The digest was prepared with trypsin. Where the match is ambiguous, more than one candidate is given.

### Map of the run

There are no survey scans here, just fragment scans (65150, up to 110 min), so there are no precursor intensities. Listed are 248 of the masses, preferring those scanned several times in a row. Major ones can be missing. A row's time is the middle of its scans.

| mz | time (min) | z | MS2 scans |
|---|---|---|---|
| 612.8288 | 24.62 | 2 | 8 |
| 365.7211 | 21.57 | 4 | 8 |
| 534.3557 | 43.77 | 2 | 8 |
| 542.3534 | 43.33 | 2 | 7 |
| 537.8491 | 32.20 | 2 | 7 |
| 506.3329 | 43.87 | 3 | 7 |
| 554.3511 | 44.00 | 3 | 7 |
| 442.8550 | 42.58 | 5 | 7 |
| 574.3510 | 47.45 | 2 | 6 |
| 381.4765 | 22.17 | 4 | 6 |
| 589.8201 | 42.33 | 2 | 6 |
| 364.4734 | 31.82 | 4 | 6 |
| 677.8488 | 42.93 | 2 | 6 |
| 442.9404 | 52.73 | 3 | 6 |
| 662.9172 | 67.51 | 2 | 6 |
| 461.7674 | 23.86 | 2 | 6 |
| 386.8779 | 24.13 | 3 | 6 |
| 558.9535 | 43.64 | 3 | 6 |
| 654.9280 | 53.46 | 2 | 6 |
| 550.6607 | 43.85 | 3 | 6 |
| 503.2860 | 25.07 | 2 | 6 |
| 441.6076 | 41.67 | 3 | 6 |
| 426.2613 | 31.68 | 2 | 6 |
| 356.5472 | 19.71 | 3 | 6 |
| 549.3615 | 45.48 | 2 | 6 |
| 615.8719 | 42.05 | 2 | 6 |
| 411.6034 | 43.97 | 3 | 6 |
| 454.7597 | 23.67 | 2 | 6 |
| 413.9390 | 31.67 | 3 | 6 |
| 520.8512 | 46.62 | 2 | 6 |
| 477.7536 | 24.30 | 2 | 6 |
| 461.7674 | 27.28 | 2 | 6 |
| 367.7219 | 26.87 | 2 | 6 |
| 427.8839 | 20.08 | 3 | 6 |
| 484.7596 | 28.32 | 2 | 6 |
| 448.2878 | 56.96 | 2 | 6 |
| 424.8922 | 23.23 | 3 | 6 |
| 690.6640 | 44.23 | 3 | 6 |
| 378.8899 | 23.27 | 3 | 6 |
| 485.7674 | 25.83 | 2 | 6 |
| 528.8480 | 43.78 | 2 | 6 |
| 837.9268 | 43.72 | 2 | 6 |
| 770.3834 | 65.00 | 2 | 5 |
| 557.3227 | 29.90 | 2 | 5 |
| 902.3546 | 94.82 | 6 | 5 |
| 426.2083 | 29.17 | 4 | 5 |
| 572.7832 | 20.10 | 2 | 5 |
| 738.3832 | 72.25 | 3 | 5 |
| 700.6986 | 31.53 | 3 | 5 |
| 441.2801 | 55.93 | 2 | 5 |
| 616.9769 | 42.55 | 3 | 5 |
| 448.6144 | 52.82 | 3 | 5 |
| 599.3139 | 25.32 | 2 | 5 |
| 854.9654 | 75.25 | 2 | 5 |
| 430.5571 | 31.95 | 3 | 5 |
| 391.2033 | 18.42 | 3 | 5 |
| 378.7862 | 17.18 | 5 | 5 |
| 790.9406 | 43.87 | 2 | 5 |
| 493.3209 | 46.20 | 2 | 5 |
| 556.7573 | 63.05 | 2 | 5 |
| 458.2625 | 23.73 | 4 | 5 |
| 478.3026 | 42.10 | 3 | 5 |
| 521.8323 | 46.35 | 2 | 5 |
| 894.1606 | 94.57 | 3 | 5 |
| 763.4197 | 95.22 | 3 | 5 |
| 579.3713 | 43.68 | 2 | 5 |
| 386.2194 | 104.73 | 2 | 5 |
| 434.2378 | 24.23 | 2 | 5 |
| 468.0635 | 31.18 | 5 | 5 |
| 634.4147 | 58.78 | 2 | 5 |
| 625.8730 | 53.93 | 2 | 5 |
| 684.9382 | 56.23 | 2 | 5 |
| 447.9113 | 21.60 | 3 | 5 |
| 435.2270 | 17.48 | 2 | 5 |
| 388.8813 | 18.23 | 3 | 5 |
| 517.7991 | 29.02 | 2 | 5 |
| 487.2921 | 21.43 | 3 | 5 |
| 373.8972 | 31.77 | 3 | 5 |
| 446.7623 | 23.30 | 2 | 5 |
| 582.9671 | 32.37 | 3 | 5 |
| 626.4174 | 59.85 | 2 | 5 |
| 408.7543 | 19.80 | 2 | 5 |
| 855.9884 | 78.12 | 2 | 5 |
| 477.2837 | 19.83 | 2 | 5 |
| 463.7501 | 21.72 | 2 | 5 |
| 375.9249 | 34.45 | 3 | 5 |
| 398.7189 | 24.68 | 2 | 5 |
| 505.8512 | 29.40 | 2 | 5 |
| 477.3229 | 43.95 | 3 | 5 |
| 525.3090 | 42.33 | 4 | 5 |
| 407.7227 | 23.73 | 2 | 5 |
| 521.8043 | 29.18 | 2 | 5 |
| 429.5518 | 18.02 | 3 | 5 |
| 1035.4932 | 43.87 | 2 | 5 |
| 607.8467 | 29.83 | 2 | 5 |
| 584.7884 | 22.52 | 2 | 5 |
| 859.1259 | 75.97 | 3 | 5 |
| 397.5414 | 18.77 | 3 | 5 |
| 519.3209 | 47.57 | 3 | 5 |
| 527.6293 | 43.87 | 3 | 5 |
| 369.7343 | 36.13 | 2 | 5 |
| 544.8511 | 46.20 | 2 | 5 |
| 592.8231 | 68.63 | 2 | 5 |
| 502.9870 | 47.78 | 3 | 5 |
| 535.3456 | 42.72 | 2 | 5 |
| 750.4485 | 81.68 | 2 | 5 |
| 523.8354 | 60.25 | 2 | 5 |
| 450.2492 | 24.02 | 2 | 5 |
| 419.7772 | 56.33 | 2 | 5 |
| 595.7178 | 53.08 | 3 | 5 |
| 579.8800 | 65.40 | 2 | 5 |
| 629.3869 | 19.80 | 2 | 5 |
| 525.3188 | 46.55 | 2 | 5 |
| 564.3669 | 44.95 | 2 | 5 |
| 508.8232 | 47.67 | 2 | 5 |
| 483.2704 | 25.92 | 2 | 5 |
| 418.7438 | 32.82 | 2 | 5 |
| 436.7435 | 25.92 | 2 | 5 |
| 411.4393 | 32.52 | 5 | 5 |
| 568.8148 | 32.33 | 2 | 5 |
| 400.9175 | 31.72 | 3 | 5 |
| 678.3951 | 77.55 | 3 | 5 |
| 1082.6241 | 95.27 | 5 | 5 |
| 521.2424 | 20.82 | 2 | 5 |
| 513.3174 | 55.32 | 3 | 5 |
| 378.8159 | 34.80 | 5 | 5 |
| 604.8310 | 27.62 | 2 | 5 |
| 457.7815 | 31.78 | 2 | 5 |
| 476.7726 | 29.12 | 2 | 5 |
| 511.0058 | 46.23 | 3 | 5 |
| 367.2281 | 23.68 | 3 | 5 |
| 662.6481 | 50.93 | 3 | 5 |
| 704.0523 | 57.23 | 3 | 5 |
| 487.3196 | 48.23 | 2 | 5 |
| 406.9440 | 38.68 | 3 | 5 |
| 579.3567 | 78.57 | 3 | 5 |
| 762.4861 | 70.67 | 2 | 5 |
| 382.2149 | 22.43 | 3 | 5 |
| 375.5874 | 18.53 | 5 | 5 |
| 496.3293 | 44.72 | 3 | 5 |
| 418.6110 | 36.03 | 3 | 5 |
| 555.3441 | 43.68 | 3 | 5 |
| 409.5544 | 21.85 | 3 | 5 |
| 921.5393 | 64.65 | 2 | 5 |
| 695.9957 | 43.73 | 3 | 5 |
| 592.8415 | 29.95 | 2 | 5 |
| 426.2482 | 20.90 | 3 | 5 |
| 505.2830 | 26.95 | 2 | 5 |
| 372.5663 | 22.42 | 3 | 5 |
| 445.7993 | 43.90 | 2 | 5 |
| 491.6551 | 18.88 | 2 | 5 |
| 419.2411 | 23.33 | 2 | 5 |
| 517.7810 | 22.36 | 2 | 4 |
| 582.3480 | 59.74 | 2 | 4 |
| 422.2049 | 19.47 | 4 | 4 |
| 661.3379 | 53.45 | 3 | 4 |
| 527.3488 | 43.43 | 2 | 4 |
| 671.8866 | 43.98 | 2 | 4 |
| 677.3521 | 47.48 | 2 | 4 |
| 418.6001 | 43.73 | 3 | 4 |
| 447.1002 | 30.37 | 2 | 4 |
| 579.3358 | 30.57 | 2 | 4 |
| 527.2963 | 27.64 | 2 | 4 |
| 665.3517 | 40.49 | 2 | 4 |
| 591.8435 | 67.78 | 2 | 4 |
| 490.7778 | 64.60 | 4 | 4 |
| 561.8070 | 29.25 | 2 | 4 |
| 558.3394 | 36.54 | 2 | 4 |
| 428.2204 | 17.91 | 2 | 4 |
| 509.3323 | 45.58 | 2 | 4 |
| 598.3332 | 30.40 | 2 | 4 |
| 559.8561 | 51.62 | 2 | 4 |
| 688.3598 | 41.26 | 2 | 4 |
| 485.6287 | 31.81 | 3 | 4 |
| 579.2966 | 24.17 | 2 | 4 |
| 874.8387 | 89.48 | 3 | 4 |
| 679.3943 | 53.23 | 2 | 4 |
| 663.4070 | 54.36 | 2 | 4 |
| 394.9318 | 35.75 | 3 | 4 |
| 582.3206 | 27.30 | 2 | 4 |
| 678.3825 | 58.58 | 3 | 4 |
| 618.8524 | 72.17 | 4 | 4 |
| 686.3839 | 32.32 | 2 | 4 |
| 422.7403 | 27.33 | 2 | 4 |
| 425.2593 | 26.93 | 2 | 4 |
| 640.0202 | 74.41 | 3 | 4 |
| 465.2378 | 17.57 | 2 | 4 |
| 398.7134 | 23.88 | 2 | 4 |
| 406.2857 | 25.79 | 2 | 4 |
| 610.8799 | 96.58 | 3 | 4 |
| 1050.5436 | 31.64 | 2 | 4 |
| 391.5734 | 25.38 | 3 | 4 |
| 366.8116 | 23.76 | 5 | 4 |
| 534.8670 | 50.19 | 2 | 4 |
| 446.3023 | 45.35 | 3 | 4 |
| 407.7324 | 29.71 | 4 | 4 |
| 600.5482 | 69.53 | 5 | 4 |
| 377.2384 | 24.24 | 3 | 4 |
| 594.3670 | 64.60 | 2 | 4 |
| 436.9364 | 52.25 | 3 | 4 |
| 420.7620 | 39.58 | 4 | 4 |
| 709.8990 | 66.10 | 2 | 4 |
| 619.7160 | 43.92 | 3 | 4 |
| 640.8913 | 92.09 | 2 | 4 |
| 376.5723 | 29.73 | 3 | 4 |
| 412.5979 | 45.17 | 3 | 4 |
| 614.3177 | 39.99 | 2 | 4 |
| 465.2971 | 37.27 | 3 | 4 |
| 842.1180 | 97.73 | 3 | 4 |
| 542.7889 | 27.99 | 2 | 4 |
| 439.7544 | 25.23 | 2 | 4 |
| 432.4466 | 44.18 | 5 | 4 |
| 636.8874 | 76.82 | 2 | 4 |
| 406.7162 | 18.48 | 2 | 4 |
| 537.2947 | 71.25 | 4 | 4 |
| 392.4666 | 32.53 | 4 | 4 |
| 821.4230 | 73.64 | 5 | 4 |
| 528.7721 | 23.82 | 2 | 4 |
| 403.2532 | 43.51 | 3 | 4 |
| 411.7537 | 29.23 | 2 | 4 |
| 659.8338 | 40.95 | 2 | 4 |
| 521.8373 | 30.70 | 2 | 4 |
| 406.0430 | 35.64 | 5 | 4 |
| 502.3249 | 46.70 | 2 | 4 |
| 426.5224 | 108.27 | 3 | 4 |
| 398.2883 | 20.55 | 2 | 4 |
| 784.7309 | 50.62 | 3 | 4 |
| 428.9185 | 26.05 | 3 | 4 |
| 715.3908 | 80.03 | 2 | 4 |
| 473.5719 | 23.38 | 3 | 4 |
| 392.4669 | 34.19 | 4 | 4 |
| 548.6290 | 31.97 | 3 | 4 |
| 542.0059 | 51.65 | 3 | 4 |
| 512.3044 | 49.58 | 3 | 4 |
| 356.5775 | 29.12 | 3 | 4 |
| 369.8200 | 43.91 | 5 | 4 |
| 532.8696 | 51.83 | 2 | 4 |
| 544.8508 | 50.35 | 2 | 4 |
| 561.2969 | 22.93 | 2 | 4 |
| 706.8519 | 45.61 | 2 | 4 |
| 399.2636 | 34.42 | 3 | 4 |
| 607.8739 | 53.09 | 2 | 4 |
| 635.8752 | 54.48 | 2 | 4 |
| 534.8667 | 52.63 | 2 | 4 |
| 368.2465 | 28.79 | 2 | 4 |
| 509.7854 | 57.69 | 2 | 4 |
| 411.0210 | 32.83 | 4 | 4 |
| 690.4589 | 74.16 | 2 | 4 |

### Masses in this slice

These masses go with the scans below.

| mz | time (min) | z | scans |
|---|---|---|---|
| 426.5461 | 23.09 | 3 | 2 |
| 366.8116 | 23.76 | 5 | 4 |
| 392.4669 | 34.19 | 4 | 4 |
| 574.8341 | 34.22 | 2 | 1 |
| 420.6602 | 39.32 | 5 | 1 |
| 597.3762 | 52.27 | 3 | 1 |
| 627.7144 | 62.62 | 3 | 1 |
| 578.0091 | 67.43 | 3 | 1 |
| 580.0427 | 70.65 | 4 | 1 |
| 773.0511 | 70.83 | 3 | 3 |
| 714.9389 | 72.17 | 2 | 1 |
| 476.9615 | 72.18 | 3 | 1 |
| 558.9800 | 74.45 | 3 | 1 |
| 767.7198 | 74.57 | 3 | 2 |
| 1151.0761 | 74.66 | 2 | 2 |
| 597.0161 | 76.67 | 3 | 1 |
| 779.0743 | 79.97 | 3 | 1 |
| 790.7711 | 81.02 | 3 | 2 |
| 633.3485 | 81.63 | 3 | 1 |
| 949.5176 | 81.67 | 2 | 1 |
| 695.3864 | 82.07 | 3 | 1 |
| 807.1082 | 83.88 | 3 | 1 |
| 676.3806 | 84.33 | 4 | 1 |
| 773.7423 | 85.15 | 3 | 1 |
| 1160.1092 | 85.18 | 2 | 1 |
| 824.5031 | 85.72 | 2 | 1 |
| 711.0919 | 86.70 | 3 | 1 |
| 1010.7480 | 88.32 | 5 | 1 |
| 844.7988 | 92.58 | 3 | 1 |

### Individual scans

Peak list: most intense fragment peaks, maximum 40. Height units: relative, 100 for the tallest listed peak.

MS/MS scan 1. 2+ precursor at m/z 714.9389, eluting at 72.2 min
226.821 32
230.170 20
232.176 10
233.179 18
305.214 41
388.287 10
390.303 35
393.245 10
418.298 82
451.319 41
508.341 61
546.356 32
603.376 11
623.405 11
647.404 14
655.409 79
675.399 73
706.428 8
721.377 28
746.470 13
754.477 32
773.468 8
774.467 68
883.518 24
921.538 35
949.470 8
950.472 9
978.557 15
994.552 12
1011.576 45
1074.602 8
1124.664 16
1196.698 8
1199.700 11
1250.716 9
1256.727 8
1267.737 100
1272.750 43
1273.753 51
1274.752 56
Ranking:
1) (tmtpro)-IQEVFGK(tmtpro)	99%
What each peak is:
m/z 451.319: y1
m/z 508.341: y2
m/z 655.409: y3
m/z 754.477: y4
m/z 883.518: y5
m/z 1011.576: y6
m/z 418.298: b1
m/z 546.356: b2
m/z 675.399: b3
m/z 774.467: b4
m/z 921.538: b5
m/z 978.557: b6
m/z 994.552: y6-NH3
m/z 390.303: a1
m/z 647.404: a3
m/z 746.470: a4
m/z 706.428: parent-NH3++
m/z 305.214: intact tag

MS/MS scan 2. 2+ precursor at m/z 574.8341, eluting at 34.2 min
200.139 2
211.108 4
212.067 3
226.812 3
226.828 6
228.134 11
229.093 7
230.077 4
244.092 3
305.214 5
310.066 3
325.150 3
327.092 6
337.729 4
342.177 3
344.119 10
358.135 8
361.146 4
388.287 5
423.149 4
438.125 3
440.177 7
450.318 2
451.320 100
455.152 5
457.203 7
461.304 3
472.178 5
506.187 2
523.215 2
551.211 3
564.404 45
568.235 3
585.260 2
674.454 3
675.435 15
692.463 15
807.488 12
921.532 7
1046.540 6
Ranking:
1) INNDQIK(tmtpro)	99%
What each peak is:
m/z 451.320: y1
m/z 564.404: y2
m/z 692.463: y3
m/z 807.488: y4
m/z 921.532: y5
m/z 228.134: b2
m/z 342.177: b3
m/z 457.203: b4
m/z 585.260: b5
m/z 674.454: y3-H2O
m/z 675.435: y3-NH3
m/z 211.108: b2-NH3
m/z 325.150: b3-NH3
m/z 440.177: b4-NH3
m/z 568.235: b5-NH3
m/z 200.139: a2
m/z 229.093: NN internal
m/z 230.077: ND internal
m/z 244.092: DQ internal
m/z 344.119: NND internal
m/z 358.135: NDQ internal
m/z 472.178: NNDQ internal
m/z 305.214: intact tag

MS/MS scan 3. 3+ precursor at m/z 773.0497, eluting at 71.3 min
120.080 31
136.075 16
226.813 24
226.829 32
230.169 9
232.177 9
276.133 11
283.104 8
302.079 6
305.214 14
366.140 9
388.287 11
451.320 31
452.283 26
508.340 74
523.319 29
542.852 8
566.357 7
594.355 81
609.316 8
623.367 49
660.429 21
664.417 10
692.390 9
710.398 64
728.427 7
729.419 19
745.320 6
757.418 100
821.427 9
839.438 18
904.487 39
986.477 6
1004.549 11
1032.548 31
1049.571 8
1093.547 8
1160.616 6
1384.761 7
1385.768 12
Ranking:
1) (tmtpro)-FAAYFQQGNM(ox)ESN(deam)GK(tmtpro)	99%
What each peak is:
m/z 451.320: y1
m/z 508.340: y2
m/z 623.367: y3
m/z 710.398: y4
m/z 839.438: y5
m/z 986.477: y6
m/z 452.283: b1
m/z 523.319: b2
m/z 594.355: b3
m/z 757.418: b4
m/z 904.487: b5
m/z 1032.548: b6
m/z 692.390: y4-H2O
m/z 821.427: y5-H2O
m/z 1093.547: y8-CH4SO
m/z 566.357: a3
m/z 729.419: a4
m/z 1004.549: a6
m/z 276.133: FQ internal
m/z 120.080: immonium F
m/z 136.075: immonium Y
m/z 305.214: intact tag

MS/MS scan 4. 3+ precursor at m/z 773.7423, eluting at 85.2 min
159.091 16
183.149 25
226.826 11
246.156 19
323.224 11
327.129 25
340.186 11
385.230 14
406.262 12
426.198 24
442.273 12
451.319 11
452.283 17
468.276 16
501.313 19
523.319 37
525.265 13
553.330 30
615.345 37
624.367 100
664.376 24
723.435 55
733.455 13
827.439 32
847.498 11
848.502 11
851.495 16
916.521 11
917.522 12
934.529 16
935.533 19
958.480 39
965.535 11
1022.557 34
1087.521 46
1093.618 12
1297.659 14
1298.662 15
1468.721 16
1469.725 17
Ranking:
1) (tmtpro)-TFAVQGGGPIEMYYGLGVR	99%
What each peak is:
m/z 501.313: y5
m/z 664.376: y6
m/z 827.439: y7
m/z 958.480: y8
m/z 1087.521: y9
m/z 1297.659: y11
m/z 1468.721: y14
m/z 406.262: b1
m/z 553.330: b2
m/z 624.367: b3
m/z 723.435: b4
m/z 851.495: b5
m/z 965.535: b7
m/z 1022.557: b8
m/z 340.186: PIE internal
m/z 1298.662: y11 isotope
m/z 1469.725: y14 isotope

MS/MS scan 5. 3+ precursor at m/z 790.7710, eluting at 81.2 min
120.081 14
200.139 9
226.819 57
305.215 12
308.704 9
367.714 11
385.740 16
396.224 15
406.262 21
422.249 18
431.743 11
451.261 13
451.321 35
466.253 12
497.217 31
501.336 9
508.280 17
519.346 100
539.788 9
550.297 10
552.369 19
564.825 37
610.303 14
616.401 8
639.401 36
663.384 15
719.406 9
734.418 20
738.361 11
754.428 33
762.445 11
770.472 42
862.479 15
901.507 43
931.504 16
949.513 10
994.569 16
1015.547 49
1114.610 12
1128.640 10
Ranking:
1) (tmtpro)-TLPPGMNLQVNFDSTK(tmtpro)	98%
What each peak is:
m/z 451.321: y1
m/z 552.369: y2
m/z 639.401: y3
m/z 754.428: y4
m/z 1114.610: y7
m/z 406.262: b1
m/z 519.346: b2
m/z 616.401: b3
m/z 770.472: b5
m/z 901.507: b6
m/z 1128.640: b8
m/z 501.336: b2-H2O
m/z 497.217: PPGMN internal
m/z 610.303: PPGMNL internal
m/z 120.081: immonium F
m/z 305.215: intact tag

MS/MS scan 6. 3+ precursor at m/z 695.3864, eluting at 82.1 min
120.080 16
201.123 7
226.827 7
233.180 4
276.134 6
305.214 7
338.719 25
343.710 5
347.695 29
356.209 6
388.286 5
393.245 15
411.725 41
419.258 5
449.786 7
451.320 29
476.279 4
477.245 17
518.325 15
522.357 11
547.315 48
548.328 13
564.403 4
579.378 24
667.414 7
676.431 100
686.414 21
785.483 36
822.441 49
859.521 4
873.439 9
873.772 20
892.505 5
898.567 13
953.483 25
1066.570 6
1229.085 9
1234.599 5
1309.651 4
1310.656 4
Ranking:
1) (tmtpro)-GNAFQMLADGVPGAK(tmtpro)	99%
What each peak is:
m/z 451.320: y1
m/z 522.357: y2
m/z 579.378: y3
m/z 676.431: y4
m/z 338.719: y4++
m/z 476.279: b2
m/z 547.315: b3
m/z 822.441: b5
m/z 953.483: b6
m/z 1066.570: b7
m/z 1309.651: b10
m/z 276.134: FQ internal
m/z 120.080: immonium F
m/z 305.214: intact tag
m/z 1310.656: b10 isotope

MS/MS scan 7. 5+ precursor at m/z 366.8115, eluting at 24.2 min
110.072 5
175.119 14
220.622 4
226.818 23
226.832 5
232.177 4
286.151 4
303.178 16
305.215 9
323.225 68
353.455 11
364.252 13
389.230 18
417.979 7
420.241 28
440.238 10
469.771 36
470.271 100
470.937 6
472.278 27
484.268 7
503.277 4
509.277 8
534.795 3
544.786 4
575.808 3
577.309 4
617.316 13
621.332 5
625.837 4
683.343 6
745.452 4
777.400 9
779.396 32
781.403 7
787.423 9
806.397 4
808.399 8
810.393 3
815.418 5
Ranking: no reliable match

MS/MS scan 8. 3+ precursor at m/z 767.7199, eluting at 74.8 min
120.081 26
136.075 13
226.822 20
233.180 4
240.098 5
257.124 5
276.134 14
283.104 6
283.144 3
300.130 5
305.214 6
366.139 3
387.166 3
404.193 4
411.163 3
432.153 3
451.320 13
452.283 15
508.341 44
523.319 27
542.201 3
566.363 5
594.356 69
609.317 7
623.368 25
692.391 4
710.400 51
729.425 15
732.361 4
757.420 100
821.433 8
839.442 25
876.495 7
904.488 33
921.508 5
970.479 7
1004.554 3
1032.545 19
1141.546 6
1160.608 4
Relative to scan 3, the neutral mass is about 15.99 Da lighter. Recurring here: that scan's b4, b5, b6, y1, y2, y3, y4 and y5. Moved by the same mass: scan 3's y6 to 970.479.
Ranking:
1) (tmtpro)-FAAYFQQGNMESN(deam)GK(tmtpro)	99%
What each peak is:
m/z 451.320: y1
m/z 508.341: y2
m/z 623.368: y3
m/z 710.400: y4
m/z 839.442: y5
m/z 970.479: y6
m/z 1141.546: y8
m/z 452.283: b1
m/z 523.319: b2
m/z 594.356: b3
m/z 757.420: b4
m/z 904.488: b5
m/z 1032.545: b6
m/z 1160.608: b7
m/z 692.391: y4-H2O
m/z 821.433: y5-H2O
m/z 566.363: a3
m/z 729.425: a4
m/z 876.495: a5
m/z 1004.554: a6
m/z 257.124: QQ internal
m/z 276.134: FQ internal
m/z 300.130: QGN internal
m/z 404.193: FQQ internal
m/z 432.153: GNME internal
m/z 120.081: immonium F
m/z 136.075: immonium Y
m/z 305.214: intact tag

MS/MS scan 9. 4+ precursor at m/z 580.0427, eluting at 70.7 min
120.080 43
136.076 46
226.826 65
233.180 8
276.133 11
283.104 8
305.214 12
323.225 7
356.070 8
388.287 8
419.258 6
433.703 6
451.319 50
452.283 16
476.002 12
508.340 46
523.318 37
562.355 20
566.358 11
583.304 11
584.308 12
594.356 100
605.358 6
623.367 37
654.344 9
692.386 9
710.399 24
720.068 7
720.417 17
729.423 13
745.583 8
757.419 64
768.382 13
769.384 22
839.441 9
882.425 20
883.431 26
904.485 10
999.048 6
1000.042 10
The same neutral mass as scan 3, at another charge. Shared peaks include that scan's b3, b4, b5, y1, y2, y3, y4 and y5.
Ranking:
1) (tmtpro)-FAAYFQQGNM(ox)ESN(deam)GK(tmtpro)	99%
What each peak is:
m/z 451.319: y1
m/z 508.340: y2
m/z 623.367: y3
m/z 710.399: y4
m/z 839.441: y5
m/z 452.283: b1
m/z 523.318: b2
m/z 594.356: b3
m/z 757.419: b4
m/z 904.485: b5
m/z 605.358: y3-H2O
m/z 692.386: y4-H2O
m/z 566.358: a3
m/z 729.423: a4
m/z 276.133: FQ internal
m/z 120.080: immonium F
m/z 136.076: immonium Y
m/z 305.214: intact tag

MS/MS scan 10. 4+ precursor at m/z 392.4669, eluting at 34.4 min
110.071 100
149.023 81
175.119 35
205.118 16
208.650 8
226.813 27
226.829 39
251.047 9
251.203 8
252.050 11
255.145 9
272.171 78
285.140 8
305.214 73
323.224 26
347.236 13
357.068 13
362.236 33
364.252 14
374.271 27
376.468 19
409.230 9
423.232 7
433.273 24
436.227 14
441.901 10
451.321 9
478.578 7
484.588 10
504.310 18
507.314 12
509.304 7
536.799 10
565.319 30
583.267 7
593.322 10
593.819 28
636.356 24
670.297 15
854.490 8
Ranking: no peptide assigned

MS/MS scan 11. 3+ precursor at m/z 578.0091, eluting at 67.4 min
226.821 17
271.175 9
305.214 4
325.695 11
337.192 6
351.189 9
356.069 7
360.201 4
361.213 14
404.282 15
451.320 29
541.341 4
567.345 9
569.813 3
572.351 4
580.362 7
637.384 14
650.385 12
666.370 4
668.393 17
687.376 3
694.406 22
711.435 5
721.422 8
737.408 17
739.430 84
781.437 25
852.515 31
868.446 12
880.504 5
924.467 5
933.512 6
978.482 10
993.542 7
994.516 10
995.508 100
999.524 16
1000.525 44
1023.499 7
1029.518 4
Ranking:
1) (tmtpro)-VYTAIVSGGEK(tmtpro)	99%
What each peak is:
m/z 451.320: y1
m/z 580.362: y2
m/z 637.384: y3
m/z 694.406: y4
m/z 781.437: y5
m/z 880.504: y6
m/z 404.282: b1
m/z 567.345: b2
m/z 668.393: b3
m/z 739.430: b4
m/z 852.515: b5
m/z 650.385: b3-H2O
m/z 721.422: b4-H2O
m/z 711.435: a4
m/z 305.214: intact tag

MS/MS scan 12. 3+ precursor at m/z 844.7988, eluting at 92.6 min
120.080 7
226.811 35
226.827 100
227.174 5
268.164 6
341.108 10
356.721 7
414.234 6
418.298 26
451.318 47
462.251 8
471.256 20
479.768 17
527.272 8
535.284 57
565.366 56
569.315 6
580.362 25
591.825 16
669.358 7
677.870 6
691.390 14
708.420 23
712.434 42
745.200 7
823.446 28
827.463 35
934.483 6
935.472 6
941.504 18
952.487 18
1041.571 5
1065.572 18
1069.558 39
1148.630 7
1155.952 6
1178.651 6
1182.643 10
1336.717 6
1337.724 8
Ranking:
1) (tmtpro)-LFFDNQLATLLEDQEK(tmtpro)	99%
What each peak is:
m/z 451.318: y1
m/z 580.362: y2
m/z 708.420: y3
m/z 823.446: y4
m/z 952.487: y5
m/z 1065.572: y6
m/z 1178.651: y7
m/z 418.298: b1
m/z 565.366: b2
m/z 712.434: b3
m/z 827.463: b4
m/z 941.504: b5
m/z 1069.558: b6
m/z 1182.643: b7
m/z 691.390: y3-NH3
m/z 934.483: y5-H2O
m/z 1336.717: b9-H2O
m/z 1041.571: a6
m/z 227.174: LL internal
m/z 414.234: QLAT internal
m/z 120.080: immonium F
m/z 1337.724: b9-H2O isotope

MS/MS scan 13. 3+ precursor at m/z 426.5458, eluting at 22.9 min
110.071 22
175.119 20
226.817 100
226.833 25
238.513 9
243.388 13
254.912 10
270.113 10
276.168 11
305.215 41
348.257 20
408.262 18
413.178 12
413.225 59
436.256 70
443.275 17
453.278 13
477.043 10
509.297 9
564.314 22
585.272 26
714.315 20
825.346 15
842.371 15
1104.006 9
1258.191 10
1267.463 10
Ranking:
1) (tmtpro)-MQEGN(deam)HTR	98%
What each peak is:
m/z 175.119: y1
m/z 276.168: y2
m/z 413.225: y3
m/z 585.272: y5
m/z 714.315: y6
m/z 842.371: y7
m/z 436.256: b1
m/z 564.314: b2
m/z 825.346: y7-NH3
m/z 413.178: y7-NH3++
m/z 408.262: a1
m/z 110.071: immonium H
m/z 305.215: intact tag

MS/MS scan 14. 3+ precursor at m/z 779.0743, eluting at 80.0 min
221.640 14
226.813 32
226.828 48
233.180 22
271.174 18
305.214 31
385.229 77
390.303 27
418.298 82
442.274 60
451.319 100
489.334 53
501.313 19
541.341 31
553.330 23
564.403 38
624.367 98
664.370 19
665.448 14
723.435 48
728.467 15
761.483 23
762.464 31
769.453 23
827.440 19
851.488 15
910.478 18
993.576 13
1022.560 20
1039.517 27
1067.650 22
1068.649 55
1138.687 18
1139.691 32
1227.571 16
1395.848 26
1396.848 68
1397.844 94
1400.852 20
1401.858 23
Against scan 4, this peptide measures about 16.00 Da heavier. Recurring here: scan 4's b2, b3, b4, b5, b8, y5, y6 and y7.
Ranking:
1) (tmtpro)-TFAVQGGGPIEM(ox)YYGLGVR	90%
What each peak is:
m/z 501.313: y5
m/z 664.370: y6
m/z 827.440: y7
m/z 553.330: b2
m/z 624.367: b3
m/z 723.435: b4
m/z 851.488: b5
m/z 1022.560: b8
m/z 910.478: y8-CH4SO
m/z 1039.517: y9-CH4SO
m/z 305.214: intact tag

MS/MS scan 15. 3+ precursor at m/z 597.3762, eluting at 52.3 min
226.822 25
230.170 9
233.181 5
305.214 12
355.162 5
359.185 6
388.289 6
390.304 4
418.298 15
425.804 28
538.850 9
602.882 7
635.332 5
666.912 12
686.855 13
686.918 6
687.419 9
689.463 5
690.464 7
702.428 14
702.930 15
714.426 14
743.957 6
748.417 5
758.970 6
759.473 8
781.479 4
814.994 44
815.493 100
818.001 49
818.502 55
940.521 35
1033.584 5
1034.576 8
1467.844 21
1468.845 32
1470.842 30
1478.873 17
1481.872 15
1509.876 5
Ranking:
1) (tmtpro)-LK(tmtpro)PEQQALVR	99%
What each peak is:
m/z 714.426: y6
m/z 940.521: y8
m/z 686.918: y9++
m/z 418.298: b1
m/z 425.804: b2++
m/z 538.850: b4++
m/z 602.882: b5++
m/z 666.912: b6++
m/z 702.428: b7++
m/z 758.970: b8++
m/z 390.304: a1
m/z 355.162: PEQ internal
m/z 305.214: intact tag
m/z 687.419: y9++ isotope
m/z 702.930: b7++ isotope
m/z 759.473: b8++ isotope

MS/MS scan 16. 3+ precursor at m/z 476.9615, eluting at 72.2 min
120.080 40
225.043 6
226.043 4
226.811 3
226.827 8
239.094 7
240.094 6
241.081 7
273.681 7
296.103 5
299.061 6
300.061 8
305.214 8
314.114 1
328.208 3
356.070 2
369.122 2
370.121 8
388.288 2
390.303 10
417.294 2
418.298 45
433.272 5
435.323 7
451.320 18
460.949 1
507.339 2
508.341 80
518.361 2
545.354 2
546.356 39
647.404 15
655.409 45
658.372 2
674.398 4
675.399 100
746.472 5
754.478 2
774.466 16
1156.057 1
The same neutral mass as scan 1, in a different charge state and at about the same time. Recurring here: that scan's b1, b2, b3, b4, y1, y2, y3 and y4.
Ranking:
1) (tmtpro)-IQEVFGK(tmtpro)	99%
What each peak is:
m/z 451.320: y1
m/z 508.341: y2
m/z 655.409: y3
m/z 328.208: y3++
m/z 754.478: y4
m/z 418.298: b1
m/z 546.356: b2
m/z 675.399: b3
m/z 774.466: b4
m/z 658.372: b3-NH3
m/z 390.303: a1
m/z 518.361: a2
m/z 647.404: a3
m/z 746.472: a4
m/z 120.080: immonium F
m/z 305.214: intact tag

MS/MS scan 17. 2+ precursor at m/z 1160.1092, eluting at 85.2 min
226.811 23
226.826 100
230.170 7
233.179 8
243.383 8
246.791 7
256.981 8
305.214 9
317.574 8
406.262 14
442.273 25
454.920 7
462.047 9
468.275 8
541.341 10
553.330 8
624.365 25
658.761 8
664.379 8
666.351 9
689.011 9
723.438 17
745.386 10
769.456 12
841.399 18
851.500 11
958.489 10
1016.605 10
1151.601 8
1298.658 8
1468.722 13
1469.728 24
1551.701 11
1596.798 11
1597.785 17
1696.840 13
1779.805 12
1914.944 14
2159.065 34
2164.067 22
The same neutral mass as scan 4, at another charge and at about the same time. Recurring here: that scan's b1, b2, b3, b4, b5, y6, y8 and y14.
Ranking:
1) (tmtpro)-TFAVQGGGPIEMYYGLGVR	90%
What each peak is:
m/z 664.379: y6
m/z 958.489: y8
m/z 1468.722: y14
m/z 1596.798: y15
m/z 406.262: b1
m/z 553.330: b2
m/z 624.365: b3
m/z 723.438: b4
m/z 851.500: b5
m/z 1151.601: parent-NH3++
m/z 305.214: intact tag

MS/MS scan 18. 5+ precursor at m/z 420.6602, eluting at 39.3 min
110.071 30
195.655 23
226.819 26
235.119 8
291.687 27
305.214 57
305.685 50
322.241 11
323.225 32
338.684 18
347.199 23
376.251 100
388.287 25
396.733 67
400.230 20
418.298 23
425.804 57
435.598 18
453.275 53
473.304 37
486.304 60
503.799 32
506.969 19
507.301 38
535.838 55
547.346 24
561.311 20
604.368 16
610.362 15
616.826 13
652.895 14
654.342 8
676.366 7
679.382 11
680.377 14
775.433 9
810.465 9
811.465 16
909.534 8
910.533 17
Ranking:
1) (tmtpro)-IK(tmtpro)QDTIVHRPQR	99%
What each peak is:
m/z 400.230: y3
m/z 347.199: y5++
m/z 396.733: y6++
m/z 453.275: y7++
m/z 503.799: y8++
m/z 561.311: y9++
m/z 418.298: b1
m/z 425.804: b2++
m/z 547.346: b4++
m/z 676.366: y5-NH3
m/z 338.684: y5-NH3++
m/z 775.433: y6-NH3
m/z 616.826: y10-NH3++
m/z 110.071: immonium H
m/z 305.214: intact tag

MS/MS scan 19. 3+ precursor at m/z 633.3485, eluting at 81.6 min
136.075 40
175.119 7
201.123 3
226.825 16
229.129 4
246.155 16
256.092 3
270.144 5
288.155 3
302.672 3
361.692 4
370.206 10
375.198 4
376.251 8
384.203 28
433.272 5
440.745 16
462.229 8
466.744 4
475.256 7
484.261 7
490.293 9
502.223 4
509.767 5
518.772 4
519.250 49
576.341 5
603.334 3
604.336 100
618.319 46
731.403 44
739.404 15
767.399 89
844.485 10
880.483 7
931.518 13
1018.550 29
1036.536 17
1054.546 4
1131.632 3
Ranking:
1) (tmtpro)-AGGNYLSSLLVGSEAR	99%
What each peak is:
m/z 175.119: y1
m/z 246.155: y2
m/z 375.198: y3
m/z 462.229: y4
m/z 519.250: y5
m/z 618.319: y6
m/z 731.403: y7
m/z 844.485: y8
m/z 931.518: y9
m/z 1018.550: y10
m/z 1131.632: y11
m/z 376.251: b1
m/z 433.272: b2
m/z 490.293: b3
m/z 604.336: b4
m/z 767.399: b5
m/z 880.483: b6
m/z 1054.546: b8
m/z 229.129: y2-NH3
m/z 502.223: y5-NH3
m/z 1036.536: b8-H2O
m/z 576.341: a4
m/z 739.404: a5
m/z 201.123: LS internal
m/z 270.144: LSS-H2O internal
m/z 288.155: LSS internal
m/z 136.075: immonium Y

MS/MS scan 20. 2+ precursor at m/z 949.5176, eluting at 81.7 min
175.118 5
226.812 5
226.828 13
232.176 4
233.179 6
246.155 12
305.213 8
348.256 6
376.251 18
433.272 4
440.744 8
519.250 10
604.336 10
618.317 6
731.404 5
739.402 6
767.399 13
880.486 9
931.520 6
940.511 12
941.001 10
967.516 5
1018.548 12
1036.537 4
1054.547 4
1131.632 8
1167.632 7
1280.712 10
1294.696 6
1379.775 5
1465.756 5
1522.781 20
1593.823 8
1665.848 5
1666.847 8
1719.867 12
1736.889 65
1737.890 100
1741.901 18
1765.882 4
The same neutral mass as scan 19, at another charge and at about the same time. Recurring here: scan 19's y1, y2, y5, y6, y7, y9, y10 and y11.
Ranking:
1) (tmtpro)-AGGNYLSSLLVGSEAR	99%
What each peak is:
m/z 175.118: y1
m/z 246.155: y2
m/z 519.250: y5
m/z 618.317: y6
m/z 731.404: y7
m/z 931.520: y9
m/z 1018.548: y10
m/z 1131.632: y11
m/z 1294.696: y12
m/z 1465.756: y14
m/z 1522.781: y15
m/z 376.251: b1
m/z 433.272: b2
m/z 604.336: b4
m/z 767.399: b5
m/z 880.486: b6
m/z 967.516: b7
m/z 1054.547: b8
m/z 1167.632: b9
m/z 1280.712: b10
m/z 1379.775: b11
m/z 1036.537: b8-H2O
m/z 348.256: a1
m/z 739.402: a5
m/z 940.511: parent-H2O++
m/z 941.001: parent-NH3++
m/z 305.213: intact tag

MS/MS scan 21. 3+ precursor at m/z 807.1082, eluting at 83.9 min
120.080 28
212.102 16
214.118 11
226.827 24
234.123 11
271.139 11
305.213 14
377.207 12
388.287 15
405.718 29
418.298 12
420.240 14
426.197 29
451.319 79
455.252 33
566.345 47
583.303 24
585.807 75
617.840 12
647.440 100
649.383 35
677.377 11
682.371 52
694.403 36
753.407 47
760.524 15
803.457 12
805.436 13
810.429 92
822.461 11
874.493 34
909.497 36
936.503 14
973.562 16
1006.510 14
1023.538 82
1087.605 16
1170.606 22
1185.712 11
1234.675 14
Ranking:
1) (tmtpro)-DYVAGVNFLLSNQQDK(tmtpro)	99%
What each peak is:
m/z 451.319: y1
m/z 566.345: y2
m/z 694.403: y3
m/z 822.461: y4
m/z 936.503: y5
m/z 805.436: y11++
m/z 420.240: b1
m/z 583.303: b2
m/z 682.371: b3
m/z 753.407: b4
m/z 810.429: b5
m/z 909.497: b6
m/z 1023.538: b7
m/z 1170.606: b8
m/z 677.377: y3-NH3
m/z 1006.510: b7-NH3
m/z 214.118: VN internal
m/z 271.139: GVN internal
m/z 120.080: immonium F
m/z 305.213: intact tag
Another precursor seems to contribute: (tmtpro)-IGSSPGAVNFPNVDLPVK(tmtpro) (3+, m/z 807.13): y3 647.440, b4 649.383, y4 760.524, b6 803.457, b7 874.493, b8 973.562, b9 1087.605, y8 1185.712, b10 1234.675

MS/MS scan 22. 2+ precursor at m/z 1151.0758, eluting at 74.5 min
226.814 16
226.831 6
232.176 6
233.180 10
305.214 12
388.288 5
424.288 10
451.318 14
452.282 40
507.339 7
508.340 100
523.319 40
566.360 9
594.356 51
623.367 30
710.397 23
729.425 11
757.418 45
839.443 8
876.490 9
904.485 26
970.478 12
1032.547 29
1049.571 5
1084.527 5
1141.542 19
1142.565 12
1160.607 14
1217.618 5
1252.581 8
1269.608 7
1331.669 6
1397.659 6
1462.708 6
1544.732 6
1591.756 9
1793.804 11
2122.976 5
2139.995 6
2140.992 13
The same neutral mass as scan 8, at another charge and at about the same time. The peaks in common include that scan's b7, y1, y2, y3, y4, y5, y6 and y8.
Ranking:
1) (tmtpro)-FAAYFQQGNMESN(deam)GK(tmtpro)	99%
What each peak is:
m/z 451.318: y1
m/z 508.340: y2
m/z 623.367: y3
m/z 710.397: y4
m/z 839.443: y5
m/z 970.478: y6
m/z 1084.527: y7
m/z 1141.542: y8
m/z 1269.608: y9
m/z 1397.659: y10
m/z 1544.732: y11
m/z 452.282: b1
m/z 523.319: b2
m/z 594.356: b3
m/z 757.418: b4
m/z 904.485: b5
m/z 1032.547: b6
m/z 1160.607: b7
m/z 1217.618: b8
m/z 1331.669: b9
m/z 1462.708: b10
m/z 1591.756: b11
m/z 1793.804: b13
m/z 1252.581: y9-NH3
m/z 424.288: a1
m/z 566.360: a3
m/z 729.425: a4
m/z 876.490: a5
m/z 1142.565: parent-NH3++
m/z 305.214: intact tag

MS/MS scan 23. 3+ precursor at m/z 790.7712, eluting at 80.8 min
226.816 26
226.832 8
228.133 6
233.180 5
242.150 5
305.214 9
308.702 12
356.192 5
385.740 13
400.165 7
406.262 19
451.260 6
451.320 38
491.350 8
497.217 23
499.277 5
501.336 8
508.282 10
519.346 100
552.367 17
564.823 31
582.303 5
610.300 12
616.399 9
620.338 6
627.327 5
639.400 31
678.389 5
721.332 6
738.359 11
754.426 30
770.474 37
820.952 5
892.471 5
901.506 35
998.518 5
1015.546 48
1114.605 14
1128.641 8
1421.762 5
Same precursor as scan 5 and at about the same time. Shared peaks include scan 5's b5, b6, b8, y1, y2, y3, y4 and y7.
Ranking:
1) (tmtpro)-TLPPGMNLQVNFDSTK(tmtpro)	98%
What each peak is:
m/z 451.320: y1
m/z 552.367: y2
m/z 639.400: y3
m/z 754.426: y4
m/z 1114.605: y7
m/z 406.262: b1
m/z 519.346: b2
m/z 616.399: b3
m/z 770.474: b5
m/z 901.506: b6
m/z 1128.641: b8
m/z 501.336: b2-H2O
m/z 491.350: a2
m/z 228.133: NL internal
m/z 242.150: LQ internal
m/z 356.192: NLQ internal
m/z 400.165: PGMN internal
m/z 497.217: PPGMN internal
m/z 610.300: PPGMNL internal
m/z 305.214: intact tag

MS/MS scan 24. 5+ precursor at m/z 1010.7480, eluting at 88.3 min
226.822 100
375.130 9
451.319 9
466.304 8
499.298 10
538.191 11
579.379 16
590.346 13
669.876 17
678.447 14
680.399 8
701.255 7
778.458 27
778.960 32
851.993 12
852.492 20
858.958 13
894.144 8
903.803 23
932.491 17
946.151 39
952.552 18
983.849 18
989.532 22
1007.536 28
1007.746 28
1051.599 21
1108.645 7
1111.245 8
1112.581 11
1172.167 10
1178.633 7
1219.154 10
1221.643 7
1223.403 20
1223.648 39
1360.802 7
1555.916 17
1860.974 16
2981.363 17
Ranking:
1) (tmtpro)-GLDSNK(tmtpro)DQSYFLYTLSHEQIAQSLFPVGELEK(tmtpro)PQVR	90%
What each peak is:
m/z 499.298: y4
m/z 466.304: y5++
m/z 680.399: y9++
m/z 1555.916: y11
m/z 778.458: y11++
m/z 851.993: y12++
m/z 1051.599: y16++
m/z 1172.167: y18++
m/z 590.346: b3
m/z 669.876: b7++
m/z 858.958: b10++
m/z 932.491: b11++
m/z 1112.581: b14-NH3++
m/z 778.960: y11++ isotope
m/z 852.492: y12++ isotope

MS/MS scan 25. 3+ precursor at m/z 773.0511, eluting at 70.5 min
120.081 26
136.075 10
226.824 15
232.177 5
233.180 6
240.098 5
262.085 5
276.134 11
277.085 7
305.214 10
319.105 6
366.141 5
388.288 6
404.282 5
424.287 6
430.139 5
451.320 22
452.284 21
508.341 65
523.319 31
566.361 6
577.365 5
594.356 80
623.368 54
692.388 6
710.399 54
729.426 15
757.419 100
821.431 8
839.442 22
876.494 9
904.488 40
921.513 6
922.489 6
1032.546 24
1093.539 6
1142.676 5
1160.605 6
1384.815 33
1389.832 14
The same precursor as scan 3. Shared peaks include scan 3's b4, b5, b6, y1, y2, y3, y4 and y5.
Ranking:
1) (tmtpro)-FAAYFQQGNM(ox)ESN(deam)GK(tmtpro)	99%
What each peak is:
m/z 451.320: y1
m/z 508.341: y2
m/z 623.368: y3
m/z 710.399: y4
m/z 839.442: y5
m/z 452.284: b1
m/z 523.319: b2
m/z 594.356: b3
m/z 757.419: b4
m/z 904.488: b5
m/z 1032.546: b6
m/z 1160.605: b7
m/z 692.388: y4-H2O
m/z 821.431: y5-H2O
m/z 1093.539: y8-CH4SO
m/z 424.287: a1
m/z 566.361: a3
m/z 729.426: a4
m/z 876.494: a5
m/z 262.085: NM(ox) internal
m/z 276.134: FQ internal
m/z 277.085: M(ox)E internal
m/z 319.105: GNM(ox) internal
m/z 120.081: immonium F
m/z 136.075: immonium Y
m/z 305.214: intact tag

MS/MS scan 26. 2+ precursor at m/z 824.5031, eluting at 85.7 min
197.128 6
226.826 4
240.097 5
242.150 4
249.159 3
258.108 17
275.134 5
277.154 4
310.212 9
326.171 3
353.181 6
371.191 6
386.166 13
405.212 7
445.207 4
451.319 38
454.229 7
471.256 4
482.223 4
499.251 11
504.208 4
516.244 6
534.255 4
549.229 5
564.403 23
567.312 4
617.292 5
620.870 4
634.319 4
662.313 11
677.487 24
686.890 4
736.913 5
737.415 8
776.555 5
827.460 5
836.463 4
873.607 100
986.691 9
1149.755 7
Ranking:
1) GAEQIYIPVLIK(tmtpro)	99%
What each peak is:
m/z 451.319: y1
m/z 564.403: y2
m/z 677.487: y3
m/z 776.555: y4
m/z 873.607: y5
m/z 986.691: y6
m/z 1149.755: y7
m/z 258.108: b3
m/z 386.166: b4
m/z 499.251: b5
m/z 662.313: b6
m/z 240.097: b3-H2O
m/z 482.223: b5-NH3
m/z 471.256: a5
m/z 634.319: a6
m/z 197.128: PV internal
m/z 242.150: QI internal
m/z 249.159: IY-CO internal
m/z 277.154: IY internal
m/z 310.212: IPV internal
m/z 353.181: EQI-H2O internal
m/z 371.191: EQI internal
m/z 405.212: QIY internal
m/z 534.255: EQIY internal

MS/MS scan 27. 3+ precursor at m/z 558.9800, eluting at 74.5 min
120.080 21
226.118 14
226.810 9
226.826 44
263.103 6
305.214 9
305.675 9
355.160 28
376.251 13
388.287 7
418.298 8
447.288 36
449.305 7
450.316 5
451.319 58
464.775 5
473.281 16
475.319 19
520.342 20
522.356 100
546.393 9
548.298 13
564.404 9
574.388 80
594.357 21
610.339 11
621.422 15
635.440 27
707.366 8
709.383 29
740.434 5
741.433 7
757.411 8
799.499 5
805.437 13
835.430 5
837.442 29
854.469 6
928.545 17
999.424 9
Ranking:
1) (tmtpro)-GEGLGSLFHAINR	90%
What each peak is:
m/z 473.281: y4
m/z 610.339: y5
m/z 305.675: y5++
m/z 757.411: y6
m/z 548.298: b3
m/z 805.437: b6
m/z 120.080: immonium F
m/z 305.214: intact tag

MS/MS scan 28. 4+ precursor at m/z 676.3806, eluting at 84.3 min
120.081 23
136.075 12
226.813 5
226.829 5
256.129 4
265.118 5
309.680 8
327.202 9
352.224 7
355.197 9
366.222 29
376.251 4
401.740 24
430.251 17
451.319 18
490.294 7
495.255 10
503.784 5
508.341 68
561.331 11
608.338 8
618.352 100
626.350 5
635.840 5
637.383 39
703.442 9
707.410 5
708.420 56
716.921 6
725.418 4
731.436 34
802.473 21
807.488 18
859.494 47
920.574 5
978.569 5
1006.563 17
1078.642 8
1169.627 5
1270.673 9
Ranking:
1) (tmtpro)-AGGAGIAGFYTPTGVGTLVAEGK(tmtpro)	99%
What each peak is:
m/z 451.319: y1
m/z 508.341: y2
m/z 637.383: y3
m/z 708.420: y4
m/z 807.488: y5
m/z 920.574: y6
m/z 1078.642: y8
m/z 716.921: y12++
m/z 376.251: b1
m/z 490.294: b3
m/z 561.331: b4
m/z 618.352: b5
m/z 731.436: b6
m/z 802.473: b7
m/z 859.494: b8
m/z 1006.563: b9
m/z 1169.627: b10
m/z 1270.673: b11
m/z 703.442: a6
m/z 978.569: a9
m/z 256.129: PTG internal
m/z 265.118: YT internal
m/z 355.197: PTGV internal
m/z 120.081: immonium F
m/z 136.075: immonium Y

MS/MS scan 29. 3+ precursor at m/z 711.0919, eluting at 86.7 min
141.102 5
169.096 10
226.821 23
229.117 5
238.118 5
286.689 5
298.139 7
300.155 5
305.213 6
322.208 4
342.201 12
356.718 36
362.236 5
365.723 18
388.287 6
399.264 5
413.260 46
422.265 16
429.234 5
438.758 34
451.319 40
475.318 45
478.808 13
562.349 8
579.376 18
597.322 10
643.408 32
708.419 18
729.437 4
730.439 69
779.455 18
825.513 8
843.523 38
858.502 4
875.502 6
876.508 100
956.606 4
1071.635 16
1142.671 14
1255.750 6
Ranking:
1) (tmtpro)-GLPASILDALPAEQK(tmtpro)	99%
What each peak is:
m/z 451.319: y1
m/z 579.376: y2
m/z 708.419: y3
m/z 779.455: y4
m/z 876.508: y5
m/z 438.758: y5++
m/z 362.236: b1
m/z 475.318: b2
m/z 643.408: b4
m/z 730.439: b5
m/z 843.523: b6
m/z 956.606: b7
m/z 1071.635: b8
m/z 1142.671: b9
m/z 1255.750: b10
m/z 562.349: y2-NH3
m/z 858.502: y5-H2O
m/z 825.513: b6-H2O
m/z 141.102: PA-CO internal
m/z 169.096: PA internal
m/z 229.117: LD internal
m/z 298.139: PAE internal
m/z 300.155: LDA internal
m/z 342.201: ILD internal
m/z 429.234: SILD internal
m/z 597.322: PASILD internal
m/z 305.213: intact tag

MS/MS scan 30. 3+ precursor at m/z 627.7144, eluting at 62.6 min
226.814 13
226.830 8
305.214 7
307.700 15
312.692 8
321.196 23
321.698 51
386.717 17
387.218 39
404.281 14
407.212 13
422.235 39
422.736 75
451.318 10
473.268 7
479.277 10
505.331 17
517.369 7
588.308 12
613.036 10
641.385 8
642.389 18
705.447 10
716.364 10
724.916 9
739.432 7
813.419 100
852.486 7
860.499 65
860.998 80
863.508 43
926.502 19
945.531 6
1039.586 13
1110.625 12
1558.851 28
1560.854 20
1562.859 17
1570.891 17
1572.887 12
Ranking:
1) (tmtpro)-VLSTLTPREEK(tmtpro)	90%
What each peak is:
m/z 451.318: y1
m/z 739.432: y10++
m/z 404.281: b1
m/z 517.369: b2
m/z 705.447: b4
m/z 945.531: y5-NH3
m/z 473.268: y5-NH3++
m/z 642.389: b9-H2O++
m/z 305.214: intact tag
Another precursor seems to contribute: (tmtpro)-ISHMALLPQGQVER (3+, m/z 628.35): b2 505.331, y5 588.308, y7 813.419, y8 926.502, y9 1039.586, y10 1110.625

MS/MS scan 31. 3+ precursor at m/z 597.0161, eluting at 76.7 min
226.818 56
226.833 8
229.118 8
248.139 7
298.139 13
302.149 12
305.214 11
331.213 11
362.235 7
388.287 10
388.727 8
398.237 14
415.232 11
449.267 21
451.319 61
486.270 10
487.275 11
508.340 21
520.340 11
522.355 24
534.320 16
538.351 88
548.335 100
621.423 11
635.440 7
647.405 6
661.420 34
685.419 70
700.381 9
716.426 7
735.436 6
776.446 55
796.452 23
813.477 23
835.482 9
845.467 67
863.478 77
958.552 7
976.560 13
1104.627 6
Ranking:
1) (tmtpro)-GSVLDSIQFSK(tmtpro)	99%
What each peak is:
m/z 451.319: y1
m/z 538.351: y2
m/z 685.419: y3
m/z 813.477: y4
m/z 362.235: b1
m/z 449.267: b2
m/z 548.335: b3
m/z 661.420: b4
m/z 776.446: b5
m/z 863.478: b6
m/z 976.560: b7
m/z 1104.627: b8
m/z 796.452: y4-NH3
m/z 398.237: y4-H2O++
m/z 845.467: b6-H2O
m/z 958.552: b7-H2O
m/z 520.340: a3
m/z 835.482: a6
m/z 229.118: LD internal
m/z 305.214: intact tag

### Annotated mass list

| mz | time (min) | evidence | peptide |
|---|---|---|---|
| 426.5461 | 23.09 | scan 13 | (tmtpro)-MQEGN(deam)HTR |
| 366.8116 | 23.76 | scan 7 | no label |
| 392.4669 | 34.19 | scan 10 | no label |
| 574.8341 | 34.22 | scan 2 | INNDQIK(tmtpro) |
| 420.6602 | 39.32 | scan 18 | (tmtpro)-IK(tmtpro)QDTIVHRPQR |
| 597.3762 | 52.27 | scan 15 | (tmtpro)-LK(tmtpro)PEQQALVR |
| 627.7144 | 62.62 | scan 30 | (tmtpro)-VLSTLTPREEK(tmtpro) |
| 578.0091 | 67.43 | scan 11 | (tmtpro)-VYTAIVSGGEK(tmtpro) |
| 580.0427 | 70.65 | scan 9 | (tmtpro)-FAAYFQQGNM(ox)ESN(deam)GK(tmtpro) |
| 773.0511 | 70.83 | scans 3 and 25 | (tmtpro)-FAAYFQQGNM(ox)ESN(deam)GK(tmtpro) |
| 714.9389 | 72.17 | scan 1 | (tmtpro)-IQEVFGK(tmtpro) |
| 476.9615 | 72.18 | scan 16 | (tmtpro)-IQEVFGK(tmtpro) |
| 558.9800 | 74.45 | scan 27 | (tmtpro)-GEGLGSLFHAINR |
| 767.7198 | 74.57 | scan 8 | (tmtpro)-FAAYFQQGNMESN(deam)GK(tmtpro) |
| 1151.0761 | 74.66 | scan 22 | (tmtpro)-FAAYFQQGNMESN(deam)GK(tmtpro) |
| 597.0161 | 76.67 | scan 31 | (tmtpro)-GSVLDSIQFSK(tmtpro) |
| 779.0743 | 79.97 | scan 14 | (tmtpro)-TFAVQGGGPIEM(ox)YYGLGVR |
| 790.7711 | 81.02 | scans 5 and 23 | (tmtpro)-TLPPGMNLQVNFDSTK(tmtpro) |
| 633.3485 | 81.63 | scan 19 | (tmtpro)-AGGNYLSSLLVGSEAR |
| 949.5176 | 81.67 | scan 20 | (tmtpro)-AGGNYLSSLLVGSEAR |
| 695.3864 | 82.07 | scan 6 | (tmtpro)-GNAFQMLADGVPGAK(tmtpro) |
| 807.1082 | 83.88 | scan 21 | (tmtpro)-DYVAGVNFLLSNQQDK(tmtpro) |
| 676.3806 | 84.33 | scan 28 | (tmtpro)-AGGAGIAGFYTPTGVGTLVAEGK(tmtpro) |
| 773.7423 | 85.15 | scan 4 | (tmtpro)-TFAVQGGGPIEMYYGLGVR |
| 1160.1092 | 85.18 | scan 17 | (tmtpro)-TFAVQGGGPIEMYYGLGVR |
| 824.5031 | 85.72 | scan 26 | GAEQIYIPVLIK(tmtpro) |
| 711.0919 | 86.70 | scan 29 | (tmtpro)-GLPASILDALPAEQK(tmtpro) |
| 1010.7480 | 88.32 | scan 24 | (tmtpro)-GLDSNK(tmtpro)DQSYFLYTLSHEQIAQSLFPVGELEK(tmtpro)PQVR |
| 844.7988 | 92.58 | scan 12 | (tmtpro)-LFFDNQLATLLEDQEK(tmtpro) |